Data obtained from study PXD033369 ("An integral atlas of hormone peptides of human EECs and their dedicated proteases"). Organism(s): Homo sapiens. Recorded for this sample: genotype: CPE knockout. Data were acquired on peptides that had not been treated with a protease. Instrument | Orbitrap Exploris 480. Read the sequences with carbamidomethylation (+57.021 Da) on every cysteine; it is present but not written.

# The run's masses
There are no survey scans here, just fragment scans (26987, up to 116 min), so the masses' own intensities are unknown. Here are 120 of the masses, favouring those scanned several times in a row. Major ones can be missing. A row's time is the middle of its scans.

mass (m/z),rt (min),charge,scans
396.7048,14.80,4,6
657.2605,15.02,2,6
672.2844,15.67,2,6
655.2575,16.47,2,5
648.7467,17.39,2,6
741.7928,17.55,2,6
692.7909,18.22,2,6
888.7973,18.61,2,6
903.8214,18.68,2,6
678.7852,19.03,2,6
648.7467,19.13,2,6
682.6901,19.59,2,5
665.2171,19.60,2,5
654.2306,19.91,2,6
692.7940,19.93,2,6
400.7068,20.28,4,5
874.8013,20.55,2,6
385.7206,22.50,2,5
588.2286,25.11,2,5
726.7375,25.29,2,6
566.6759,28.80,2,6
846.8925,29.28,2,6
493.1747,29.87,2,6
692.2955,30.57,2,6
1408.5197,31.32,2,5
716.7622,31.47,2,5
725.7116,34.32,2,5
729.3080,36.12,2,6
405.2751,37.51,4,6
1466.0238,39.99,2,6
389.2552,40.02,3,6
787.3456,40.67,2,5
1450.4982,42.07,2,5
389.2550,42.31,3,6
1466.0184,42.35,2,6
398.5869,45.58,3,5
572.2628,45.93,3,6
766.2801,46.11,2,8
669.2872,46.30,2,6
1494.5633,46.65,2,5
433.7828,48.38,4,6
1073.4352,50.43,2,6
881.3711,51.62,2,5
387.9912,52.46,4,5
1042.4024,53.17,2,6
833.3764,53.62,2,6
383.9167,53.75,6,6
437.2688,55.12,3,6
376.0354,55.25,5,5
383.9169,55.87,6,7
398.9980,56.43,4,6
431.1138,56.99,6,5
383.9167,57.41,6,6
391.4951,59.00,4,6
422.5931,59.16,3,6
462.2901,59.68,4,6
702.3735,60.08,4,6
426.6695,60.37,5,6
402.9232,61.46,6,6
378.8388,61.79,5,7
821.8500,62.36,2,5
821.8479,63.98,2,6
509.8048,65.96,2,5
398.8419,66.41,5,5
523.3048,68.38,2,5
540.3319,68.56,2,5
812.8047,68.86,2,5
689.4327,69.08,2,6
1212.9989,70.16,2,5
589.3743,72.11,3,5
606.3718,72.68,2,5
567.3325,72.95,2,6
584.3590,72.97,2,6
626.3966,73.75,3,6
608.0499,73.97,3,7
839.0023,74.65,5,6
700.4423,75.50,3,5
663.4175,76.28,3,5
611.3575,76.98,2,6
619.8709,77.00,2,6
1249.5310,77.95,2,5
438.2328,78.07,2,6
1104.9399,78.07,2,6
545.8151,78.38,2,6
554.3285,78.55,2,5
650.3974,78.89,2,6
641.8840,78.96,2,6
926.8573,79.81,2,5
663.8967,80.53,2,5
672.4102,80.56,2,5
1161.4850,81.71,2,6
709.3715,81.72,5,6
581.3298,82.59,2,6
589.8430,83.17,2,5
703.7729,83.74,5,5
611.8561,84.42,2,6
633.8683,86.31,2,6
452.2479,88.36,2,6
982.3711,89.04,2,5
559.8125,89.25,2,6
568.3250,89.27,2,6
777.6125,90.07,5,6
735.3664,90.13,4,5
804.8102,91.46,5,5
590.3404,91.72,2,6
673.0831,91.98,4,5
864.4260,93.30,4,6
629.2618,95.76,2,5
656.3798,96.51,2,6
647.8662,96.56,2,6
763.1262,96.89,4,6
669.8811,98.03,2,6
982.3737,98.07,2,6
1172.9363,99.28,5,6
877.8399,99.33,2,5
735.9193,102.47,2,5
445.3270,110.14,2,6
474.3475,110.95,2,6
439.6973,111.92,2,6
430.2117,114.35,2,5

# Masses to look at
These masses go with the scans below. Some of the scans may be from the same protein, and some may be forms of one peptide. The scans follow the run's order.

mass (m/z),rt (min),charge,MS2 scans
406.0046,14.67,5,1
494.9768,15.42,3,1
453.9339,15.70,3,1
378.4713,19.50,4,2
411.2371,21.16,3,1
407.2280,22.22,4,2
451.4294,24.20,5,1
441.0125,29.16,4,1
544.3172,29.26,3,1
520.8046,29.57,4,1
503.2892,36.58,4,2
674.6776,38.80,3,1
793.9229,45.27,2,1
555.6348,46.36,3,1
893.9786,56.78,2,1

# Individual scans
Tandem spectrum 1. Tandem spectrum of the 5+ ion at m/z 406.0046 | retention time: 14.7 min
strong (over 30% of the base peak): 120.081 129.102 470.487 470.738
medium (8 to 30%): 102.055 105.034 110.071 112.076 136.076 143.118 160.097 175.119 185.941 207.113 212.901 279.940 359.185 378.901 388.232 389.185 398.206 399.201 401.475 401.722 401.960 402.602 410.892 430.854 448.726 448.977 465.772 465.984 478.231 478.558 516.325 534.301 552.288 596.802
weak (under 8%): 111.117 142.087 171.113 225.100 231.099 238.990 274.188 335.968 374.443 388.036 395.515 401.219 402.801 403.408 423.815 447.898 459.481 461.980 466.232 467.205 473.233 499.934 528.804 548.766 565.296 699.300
Fragment matches: imm. F 120.08, y3 388.23, imm. H 110.07, imm. Y 136.08, precursor-NH3⁵⁺ 402.60, y14³⁺ 552.29, y9²⁺ 534.30, y10³⁺ 410.89, y15⁵⁺ 359.19, imm. E 102.06, a2 207.11, y4 516.33, y1 175.12, y8²⁺ 465.77, precursor-NH3⁵⁺ isotope 402.80, y2 274.19, b12²⁺ 699.30
Candidates, best first:
- FSHGTHEYHAETIKNVR 0.99

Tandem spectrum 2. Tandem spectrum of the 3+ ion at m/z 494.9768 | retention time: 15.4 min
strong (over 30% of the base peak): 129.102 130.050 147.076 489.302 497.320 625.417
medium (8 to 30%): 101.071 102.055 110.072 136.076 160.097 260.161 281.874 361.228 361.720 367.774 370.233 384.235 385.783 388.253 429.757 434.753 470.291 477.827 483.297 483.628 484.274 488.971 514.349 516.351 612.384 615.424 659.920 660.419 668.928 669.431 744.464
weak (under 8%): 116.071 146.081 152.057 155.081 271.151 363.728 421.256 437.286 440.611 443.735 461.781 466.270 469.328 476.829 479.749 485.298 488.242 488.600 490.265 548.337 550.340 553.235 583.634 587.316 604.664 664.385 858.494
Fragment matches: precursor-NH3³⁺ 489.30, y1 147.08, b5 625.42, b4 497.32, y1-NH3 130.05, y4 516.35, b11²⁺ isotope 669.43, b11²⁺ 668.93, y5 615.42, y7²⁺ 429.76, imm. E 102.06, b7²⁺ 434.75, b11-NH3²⁺ 660.42, b10²⁺ 612.38, b6²⁺ 370.23, y6 744.46, y3 388.25, precursor-H2O³⁺ 488.97, b6-H2O²⁺ 361.23, imm. Q 101.07, b11-H2O²⁺ 659.92, b3 384.24, b6-NH3²⁺ 361.72, y2 260.16, b9²⁺ 548.34, y6-H2O²⁺ 363.73, y7 858.49, a4 469.33, y8-NH3²⁺ 485.30, b2 271.15, y9²⁺ 550.34
Candidates, best first:
- NRIIKNEVKKLQ 0.99

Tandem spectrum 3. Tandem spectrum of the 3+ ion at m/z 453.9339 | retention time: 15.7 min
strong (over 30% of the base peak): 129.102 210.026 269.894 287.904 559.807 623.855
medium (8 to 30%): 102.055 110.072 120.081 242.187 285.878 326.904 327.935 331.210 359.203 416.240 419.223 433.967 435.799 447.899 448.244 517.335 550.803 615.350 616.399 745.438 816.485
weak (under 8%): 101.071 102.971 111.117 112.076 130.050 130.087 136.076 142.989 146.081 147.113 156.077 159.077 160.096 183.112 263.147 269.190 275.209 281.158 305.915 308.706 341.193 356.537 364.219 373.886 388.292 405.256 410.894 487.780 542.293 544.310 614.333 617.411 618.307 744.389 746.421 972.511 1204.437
Fragment matches: y1-H2O 129.10, y11²⁺ 559.81, y12²⁺ 623.86, imm. E 102.06, y4 517.34, y5 616.40, y12³⁺ 416.24, b7 615.35, b2 242.19, y7 816.49, y11-H2O²⁺ 550.80, y6-H2O²⁺ 364.22, y3 388.29, y2 275.21, y9²⁺ 487.78, y1 147.11, y5²⁺ 308.71, y1-NH3 130.09, b8 744.39, b6 544.31
Candidates, best first:
- IKGSGTAEVELKK 0.99

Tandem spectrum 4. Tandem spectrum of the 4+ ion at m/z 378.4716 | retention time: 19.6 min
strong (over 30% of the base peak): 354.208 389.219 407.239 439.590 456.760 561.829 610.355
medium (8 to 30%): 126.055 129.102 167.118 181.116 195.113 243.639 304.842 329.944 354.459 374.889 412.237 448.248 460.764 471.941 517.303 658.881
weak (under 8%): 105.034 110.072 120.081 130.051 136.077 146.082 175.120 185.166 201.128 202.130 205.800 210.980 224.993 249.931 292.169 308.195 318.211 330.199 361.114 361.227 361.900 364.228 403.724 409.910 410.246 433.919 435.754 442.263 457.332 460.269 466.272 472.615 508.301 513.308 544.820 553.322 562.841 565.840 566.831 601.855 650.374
Fragment matches: y8²⁺ 456.76, y12³⁺ 439.59, b4 389.22, y11³⁺ 407.24, y13⁴⁺ 354.21, y10²⁺ 561.83, y11²⁺ 610.36, y13⁴⁺ isotope 354.46, b2 195.11, y13³⁺ 471.94, y8³⁺ 304.84, y8-NH3²⁺ 448.25, y12⁴⁺ 329.94, y12²⁺ 658.88, a2 167.12, y10³⁺ 374.89, y5³⁺ 205.80, b3 292.17, y5²⁺ 308.20, a4 361.23, y12-NH3²⁺ 650.37
Candidates, best first:
- PPPPPLPAERGRRA 0.95

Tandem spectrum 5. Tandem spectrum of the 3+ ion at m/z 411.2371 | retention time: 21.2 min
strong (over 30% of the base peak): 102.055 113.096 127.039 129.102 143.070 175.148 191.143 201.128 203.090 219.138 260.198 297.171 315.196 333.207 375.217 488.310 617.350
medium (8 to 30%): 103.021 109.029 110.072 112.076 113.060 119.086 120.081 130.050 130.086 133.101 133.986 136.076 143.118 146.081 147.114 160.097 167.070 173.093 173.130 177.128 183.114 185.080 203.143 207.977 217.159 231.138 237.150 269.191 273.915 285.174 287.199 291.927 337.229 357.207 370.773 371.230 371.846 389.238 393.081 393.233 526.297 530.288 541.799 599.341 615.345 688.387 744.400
Relative to scan 3, the neutral mass is about 128.09 Da lighter. Shared peaks include scan 3's b7, b8 and y1. Shifted by that mass: scan 3's y3 to 260.20 (y2 here), y4 to 389.24 (y3 here), y5 to 488.31 (y4 here), y7 to 688.39 (y6 here).
Fragment matches: y1-H2O 129.10, y5 617.35, imm. E 102.06, y4 488.31, y2 260.20, y6 688.39, y1 147.11, y3-H2O 371.23, y3 389.24, b6-H2O 526.30, y5-H2O 599.34, b7 615.35, b8 744.40, y1-NH3 130.09
Candidates, best first:
- IKGSGTAEVELK 0.99

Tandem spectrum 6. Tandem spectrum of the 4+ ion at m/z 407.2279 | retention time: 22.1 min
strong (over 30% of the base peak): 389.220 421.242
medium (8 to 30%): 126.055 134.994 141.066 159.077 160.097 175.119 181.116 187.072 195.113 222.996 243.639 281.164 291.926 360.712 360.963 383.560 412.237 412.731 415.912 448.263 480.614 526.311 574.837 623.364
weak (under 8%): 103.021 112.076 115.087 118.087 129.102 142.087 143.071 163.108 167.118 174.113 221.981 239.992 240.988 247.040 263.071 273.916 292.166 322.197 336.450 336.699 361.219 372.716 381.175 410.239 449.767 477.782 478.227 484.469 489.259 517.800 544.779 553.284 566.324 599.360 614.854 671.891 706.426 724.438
Fragment matches: y7²⁺ 421.24, internal PPPP 389.22, y10²⁺ 574.84, y9²⁺ 526.31, y11²⁺ 623.36, y12³⁺ 448.26, y11³⁺ 415.91, y7³⁺ 281.16, y10³⁺ 383.56, b2 187.07, y7-NH3²⁺ 412.73, y13⁴⁺ 360.71, y1 175.12, y7-H2O²⁺ 412.24, y13⁴⁺ isotope 360.96, y13³⁺ 480.61, a2 159.08, internal PP 195.11, y12²⁺ 671.89, y12⁴⁺ 336.45, y8²⁺ 477.78, b4 381.18, y10-NH3²⁺ 566.32, internal PPP 292.17, internal PP-CO 167.12, y11-NH3²⁺ 614.85, y12⁴⁺ isotope 336.70, b5 478.23, internal PPPPPL 599.36, y9-NH3²⁺ 517.80, y6²⁺ 372.72
Candidates, best first:
- ADPPPPPLPAERGRR 0.99

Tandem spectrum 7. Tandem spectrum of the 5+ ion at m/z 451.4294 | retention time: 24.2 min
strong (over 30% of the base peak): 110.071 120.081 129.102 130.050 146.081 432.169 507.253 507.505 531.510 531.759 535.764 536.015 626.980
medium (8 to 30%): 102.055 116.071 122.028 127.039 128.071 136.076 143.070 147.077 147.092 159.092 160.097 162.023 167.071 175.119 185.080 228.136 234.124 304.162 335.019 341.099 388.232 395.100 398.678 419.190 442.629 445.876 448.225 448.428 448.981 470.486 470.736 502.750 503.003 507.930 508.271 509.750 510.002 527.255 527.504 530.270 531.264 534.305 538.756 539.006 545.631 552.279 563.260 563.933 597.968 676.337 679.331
Relative to scan 1, this peptide measures about 227.12 Da heavier. Shared peaks include that scan's y1, y3, y9²⁺ and y14³⁺.
Fragment matches: y16³⁺ 626.98, imm. F 120.08, imm. H 110.07, imm. Y 136.08, imm. E 102.06, y9²⁺ 534.31, y15³⁺ 597.97, y14³⁺ 552.28, y3 388.23, b2 228.14, y1 175.12
Candidates, best first:
- LNFSHGTHEYHAETIKNVR 0.90

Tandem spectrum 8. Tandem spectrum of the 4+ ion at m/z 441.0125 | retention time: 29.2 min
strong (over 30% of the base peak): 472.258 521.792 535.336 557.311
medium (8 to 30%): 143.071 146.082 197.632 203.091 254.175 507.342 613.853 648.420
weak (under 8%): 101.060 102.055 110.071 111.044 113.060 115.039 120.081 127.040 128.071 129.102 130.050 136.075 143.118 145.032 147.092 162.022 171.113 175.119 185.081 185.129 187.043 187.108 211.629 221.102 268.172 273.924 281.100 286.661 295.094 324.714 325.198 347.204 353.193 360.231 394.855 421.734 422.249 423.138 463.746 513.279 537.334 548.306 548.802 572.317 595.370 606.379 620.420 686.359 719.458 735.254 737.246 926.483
Fragment matches: y10²⁺ 557.31, b5 535.34, y9²⁺ 521.79, y8²⁺ 472.26, y11²⁺ 613.85, b6 648.42, a5 507.34, b7 719.46, b3 325.20, b5²⁺ 268.17, internal AV-CO 143.12, y1 175.12, y10-NH3²⁺ 548.80, y5²⁺ 286.66, b4²⁺ 211.63, y3 347.20, y6 686.36, y7²⁺ 421.73, y5 572.32, internal IA 185.13, b4 422.25, internal AV 171.11, y8-NH3²⁺ 463.75, b6²⁺ 324.71, y10-H2O²⁺ 548.31, b7²⁺ 360.23, y9-NH3²⁺ 513.28, y8-NH3 926.48
Candidates, best first:
- PRAPIIAVTRNPQTAR 0.99

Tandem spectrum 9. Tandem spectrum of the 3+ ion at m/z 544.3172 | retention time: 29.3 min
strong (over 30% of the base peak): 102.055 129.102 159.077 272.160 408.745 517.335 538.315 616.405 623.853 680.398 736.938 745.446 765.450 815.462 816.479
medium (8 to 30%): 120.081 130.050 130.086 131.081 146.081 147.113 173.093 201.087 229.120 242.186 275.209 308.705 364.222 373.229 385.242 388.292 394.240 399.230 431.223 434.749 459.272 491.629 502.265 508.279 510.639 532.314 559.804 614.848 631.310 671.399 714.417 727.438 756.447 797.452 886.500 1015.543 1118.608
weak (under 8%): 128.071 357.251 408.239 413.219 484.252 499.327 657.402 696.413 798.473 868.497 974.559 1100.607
Compared with scan 3, the neutral mass is about 271.15 Da heavier. Recurring here: that scan's y2, y3, y4, y5, y5²⁺, y7, y11²⁺ and y12²⁺. Moved by the same mass: scan 3's b6 to 815.46 (b9 here), b7 to 886.50 (b10 here), b8 to 1015.54 (b11 here).
Fragment matches: y1-H2O 129.10, y5 616.41, y6 745.45, y12²⁺ 623.85, y15²⁺ 765.45, precursor-H2O³⁺ 538.32, y7 816.48, y4 517.34, y13²⁺ 680.40, b3 272.16, imm. E 102.06, b2 159.08, y7²⁺ 408.75, b9 815.46, y14²⁺ 736.94, b11 1015.54, b10 886.50, y1 147.11, b8 714.42, y5²⁺ 308.71, y11 1118.61, b9-H2O 797.45, internal IK 242.19, y3 388.29, a2 131.08, y6-H2O²⁺ 364.22, b4 385.24, y2 275.21, b10-H2O²⁺ 434.75, b9-H2O²⁺ 399.23, y11²⁺ 559.80, y12-H2O²⁺ 614.85, y1-NH3 130.09, internal AE 201.09, y6²⁺ 373.23, y6-H2O 727.44, b11²⁺ 508.28, internal TA 173.09, y13-H2O²⁺ 671.40, y15-H2O²⁺ 756.45, y14³⁺ 491.63, y15³⁺ 510.64, y8²⁺ 459.27, internal EV 229.12, b9²⁺ 408.24, y4-H2O 499.33, y11-H2O 1100.61, b10-H2O 868.50, y7-H2O 798.47, a4 357.25, y9 974.56
Candidates, best first:
- TGLIKGSGTAEVELKK 0.99

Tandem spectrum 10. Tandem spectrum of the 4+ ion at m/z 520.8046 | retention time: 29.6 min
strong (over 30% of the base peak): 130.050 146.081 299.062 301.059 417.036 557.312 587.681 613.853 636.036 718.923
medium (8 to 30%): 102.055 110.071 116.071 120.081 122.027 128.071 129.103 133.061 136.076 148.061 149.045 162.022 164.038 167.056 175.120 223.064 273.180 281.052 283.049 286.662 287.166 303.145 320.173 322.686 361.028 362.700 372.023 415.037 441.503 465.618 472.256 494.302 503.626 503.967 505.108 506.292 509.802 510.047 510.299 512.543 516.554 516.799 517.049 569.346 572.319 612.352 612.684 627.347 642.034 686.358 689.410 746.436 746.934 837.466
Relative to scan 8, this peptide measures about 319.17 Da heavier. Recurring here: that scan's y1, y5, y5²⁺, y6, y8²⁺, y10²⁺ and y11²⁺.
Fragment matches: y16³⁺ 587.68, y10²⁺ 557.31, y11²⁺ 613.85, b17³⁺ 636.04, y13²⁺ 718.92, imm. Y 136.08, y5 572.32, b12³⁺ 465.62, y1 175.12, b4²⁺ 287.17, precursor-NH3⁴⁺ 516.55, b13³⁺ 503.63, b13-NH3²⁺ isotope 746.93, b2-NH3 303.15, b7-NH3 837.47, b10²⁺ 569.35, y6 686.36, y5²⁺ 286.66, b16³⁺ isotope 612.68, y8²⁺ 472.26, b12-NH3²⁺ 689.41, b5²⁺ 322.69, b13-NH3²⁺ 746.44, b6-NH3²⁺ 362.70, b16³⁺ 612.35, b2 320.17
Candidates, best first:
- YRPRAPIIAVTRNPQTAR 0.99

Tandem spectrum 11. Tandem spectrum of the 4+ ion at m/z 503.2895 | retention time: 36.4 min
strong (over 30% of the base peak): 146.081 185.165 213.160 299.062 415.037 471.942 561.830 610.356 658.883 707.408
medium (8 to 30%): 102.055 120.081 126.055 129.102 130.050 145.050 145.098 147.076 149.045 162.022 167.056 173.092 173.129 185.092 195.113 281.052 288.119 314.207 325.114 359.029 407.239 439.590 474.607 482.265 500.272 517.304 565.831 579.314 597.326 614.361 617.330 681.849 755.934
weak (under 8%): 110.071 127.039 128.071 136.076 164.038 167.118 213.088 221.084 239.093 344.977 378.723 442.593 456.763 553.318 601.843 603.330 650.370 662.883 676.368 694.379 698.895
Compared with scan 4, the neutral mass is about 499.27 Da heavier. Recurring here: scan 4's y8²⁺, y10²⁺, y11²⁺, y11³⁺, y12²⁺, y12³⁺ and y13³⁺. Moved by the same mass: that scan's b2 to 694.38 (b7 here).
Fragment matches: y12²⁺ 658.88, y11²⁺ 610.36, y13²⁺ 707.41, y13³⁺ 471.94, a2 185.17, y10²⁺ 561.83, b2 213.16, y14²⁺ 755.93, y12³⁺ 439.59, b6 597.33, y11³⁺ 407.24, internal TAD 288.12, b5 500.27, b6-H2O 579.31, internal TA 173.09, b5-H2O 482.27, internal DP-CO 185.09, internal TA-CO 145.10, internal PP 195.11, imm. E 102.06, b3 314.21, y12-NH3²⁺ 650.37, b7-H2O 676.37, y11-NH3²⁺ 601.84, internal DP 213.09, b7 694.38, y10-NH3²⁺ 553.32, y8²⁺ 456.76, y13-NH3²⁺ 698.90, internal PP-CO 167.12
Candidates, best first:
- VLTADPPPPPLPAERGRRA 0.90

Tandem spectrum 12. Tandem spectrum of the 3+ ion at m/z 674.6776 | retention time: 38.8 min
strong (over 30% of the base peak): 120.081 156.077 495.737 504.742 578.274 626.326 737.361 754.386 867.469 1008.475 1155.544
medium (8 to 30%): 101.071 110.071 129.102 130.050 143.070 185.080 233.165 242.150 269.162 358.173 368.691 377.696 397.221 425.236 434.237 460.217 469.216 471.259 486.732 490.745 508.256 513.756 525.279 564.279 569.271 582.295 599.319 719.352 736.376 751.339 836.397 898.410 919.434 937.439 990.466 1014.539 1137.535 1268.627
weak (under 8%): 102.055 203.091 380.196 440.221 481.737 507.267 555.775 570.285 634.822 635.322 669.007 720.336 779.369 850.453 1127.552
Fragment matches: imm. F 120.08, y5 626.33, y6 754.39, b11 1155.54, b10 1008.48, y6-NH3 737.36, y7 867.47, b10²⁺ 504.74, b10-H2O²⁺ 495.74, y1 156.08, b11²⁺ 578.27, b9-H2O²⁺ 460.22, y8 1014.54, y6-H2O 736.38, b11-H2O²⁺ 569.27, b12 1268.63, y6-H2O²⁺ 368.69, b9 937.44, b10-H2O 990.47, y2 269.16, y4 525.28, y3 397.22, y4-NH3 508.26, y7²⁺ 434.24, internal QTQ 358.17, imm. Q 101.07, b1 130.05, internal IQ 242.15, b11-H2O 1137.54, b8 836.40, imm. H 110.07, b9-H2O 919.43, y6²⁺ 377.70, internal IQTQ 471.26, y7-H2O²⁺ 425.24, b7 779.37, y4-H2O 507.27, y3-NH3 380.20, a1 102.06, b12²⁺ isotope 635.32, b12²⁺ 634.82, a11 1127.55
Candidates, best first:
- (+42.01)-SKPHSEAGTAFIQTQQLH 0.95
- SK(+42.01)PHSEAGTAFIQTQQLH 0.05
Too few site-determining ions to place the modification firmly.

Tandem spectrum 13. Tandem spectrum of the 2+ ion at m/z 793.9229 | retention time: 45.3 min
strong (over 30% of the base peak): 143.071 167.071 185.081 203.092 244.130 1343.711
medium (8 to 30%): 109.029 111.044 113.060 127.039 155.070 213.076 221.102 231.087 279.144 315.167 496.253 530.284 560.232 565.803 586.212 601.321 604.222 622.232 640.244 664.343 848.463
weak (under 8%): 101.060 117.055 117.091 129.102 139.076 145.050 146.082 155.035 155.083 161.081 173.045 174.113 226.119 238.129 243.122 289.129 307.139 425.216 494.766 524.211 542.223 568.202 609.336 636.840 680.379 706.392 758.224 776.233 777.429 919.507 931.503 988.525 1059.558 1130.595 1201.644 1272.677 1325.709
Fragment matches: y3 244.13, b18 1343.71, b7 496.25, b9 664.34, y4 315.17, b4-H2O 279.14, b17 1272.68, b6 425.22, b14 1059.56, b3 226.12, b16 1201.64, b12 931.50, b15 1130.60, b18-H2O 1325.71, b13 988.53
Candidates, best first:
- AGPAGAAPAPGLGAAAAAPGA 0.99

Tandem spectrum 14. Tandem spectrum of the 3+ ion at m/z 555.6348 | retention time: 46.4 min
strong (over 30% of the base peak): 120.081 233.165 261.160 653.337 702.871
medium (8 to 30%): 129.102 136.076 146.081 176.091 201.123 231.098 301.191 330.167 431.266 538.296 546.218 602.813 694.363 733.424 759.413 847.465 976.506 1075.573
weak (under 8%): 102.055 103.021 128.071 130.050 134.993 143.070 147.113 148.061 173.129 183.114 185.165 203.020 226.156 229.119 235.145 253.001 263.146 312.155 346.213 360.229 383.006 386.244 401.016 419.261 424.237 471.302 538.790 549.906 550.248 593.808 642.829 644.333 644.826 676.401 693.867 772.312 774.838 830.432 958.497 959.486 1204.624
Fragment matches: y14²⁺ 702.87, imm. F 120.08, a2 233.17, y13²⁺ 653.34, b2 261.16, y10 976.51, y9 847.47, y15²⁺ 759.41, y12²⁺ 602.81, internal TE 231.10, y8 733.42, y11²⁺ 538.30, y11 1075.57, y14-NH3²⁺ 694.36, y1-H2O 129.10, internal VT 201.12, y6-H2O²⁺ 301.19, internal VTE 330.17, internal VTE-H2O 312.16, y14-H2O²⁺ 693.87, imm. E 102.06, y13-NH3²⁺ 644.83, internal VT-CO 173.13, internal VT-H2O 183.11, y12-H2O²⁺ 593.81, y12 1204.62, y7 676.40, b3 360.23, y10-NH3 959.49, y4 419.26, y9-NH3 830.43, internal EV 229.12, y13-H2O²⁺ 644.33, y1 147.11, y9²⁺ 424.24, y10-H2O 958.50
Candidates, best first:
- FLVTEVENGGSLGSKK 0.99

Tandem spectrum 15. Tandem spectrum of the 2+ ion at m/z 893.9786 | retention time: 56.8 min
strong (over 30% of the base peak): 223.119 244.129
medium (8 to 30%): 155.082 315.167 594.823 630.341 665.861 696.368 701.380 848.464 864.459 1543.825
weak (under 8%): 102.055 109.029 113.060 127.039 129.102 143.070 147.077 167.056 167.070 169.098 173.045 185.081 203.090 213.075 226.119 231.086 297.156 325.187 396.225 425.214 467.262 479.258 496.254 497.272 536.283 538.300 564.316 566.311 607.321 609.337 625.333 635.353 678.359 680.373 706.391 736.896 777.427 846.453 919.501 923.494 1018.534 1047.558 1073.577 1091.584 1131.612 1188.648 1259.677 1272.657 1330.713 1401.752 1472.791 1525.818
Compared with scan 13, the neutral mass is about 200.11 Da heavier. Shared peaks include that scan's y3 and y4. Moved by the same mass: that scan's b6 to 625.33 (b8 here), b7 to 696.37 (b9 here), b9 to 864.46 (b11 here), b12 to 1131.61 (b14 here), b13 to 1188.65 (b15 here).
Fragment matches: y3 244.13, b20 1543.83, b11 864.46, y4 315.17, b9 696.37, internal GP 155.08, b9-H2O 678.36, b8 625.33, y14 1091.58, b19 1472.79, y12 923.49, b14 1131.61, b8-H2O 607.32, b16 1259.68, internal PGLGAA 467.26, b17 1330.71, b20-H2O 1525.82, b18 1401.75, internal PA 169.10, internal PGLGA 396.23, b13 1018.53, b7-H2O 536.28, y3-H2O 226.12, b15 1188.65, b6 497.27, b11-H2O 846.45, y2 147.08, b6-H2O 479.26, y4-H2O 297.16, internal PGLG 325.19
Candidates, best first:
- SLAGPAGAAPAPGLGAAAAAPGA 0.99

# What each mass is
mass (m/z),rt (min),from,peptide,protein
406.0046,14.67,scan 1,FSHGTHEYHAETIKNVR,PKM
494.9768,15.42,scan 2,NRIIKNEVKKLQ,RPL14
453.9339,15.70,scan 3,IKGSGTAEVELKK,PKM
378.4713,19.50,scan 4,PPPPPLPAERGRRA,LFNG
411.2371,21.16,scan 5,IKGSGTAEVELK,PKM
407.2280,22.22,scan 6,ADPPPPPLPAERGRR,LFNG
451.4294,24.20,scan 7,LNFSHGTHEYHAETIKNVR,PKM
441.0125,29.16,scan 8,PRAPIIAVTRNPQTAR,PKM
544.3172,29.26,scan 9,TGLIKGSGTAEVELKK,PKM
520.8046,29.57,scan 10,YRPRAPIIAVTRNPQTAR,PKM
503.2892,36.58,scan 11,VLTADPPPPPLPAERGRRA,LFNG
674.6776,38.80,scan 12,(+42.01)-SKPHSEAGTAFIQTQQLH (site uncertain),PKM
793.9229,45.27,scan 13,AGPAGAAPAPGLGAAAAAPGA,LFNG
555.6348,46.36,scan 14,FLVTEVENGGSLGSKK,PKM
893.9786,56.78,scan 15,SLAGPAGAAPAPGLGAAAAAPGA,LFNG

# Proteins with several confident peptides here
- Scans 1, 3, 5, 7, 8, 9, 10, 12 and 14: 9 peptides of Pyruvate kinase PKM (PKM, P14618). These scans cover residues 2-19, 74-92, 121-136, 192-207 and 444-461 of its 531 residues.
- Scans 4, 6, 11, 13 and 15: 5 peptides of Beta-1,3-N-acetylglucosaminyltransferase lunatic fringe (LFNG, Q8NES3). These scans cover residues 23-41 and 44-66 of its 379 residues.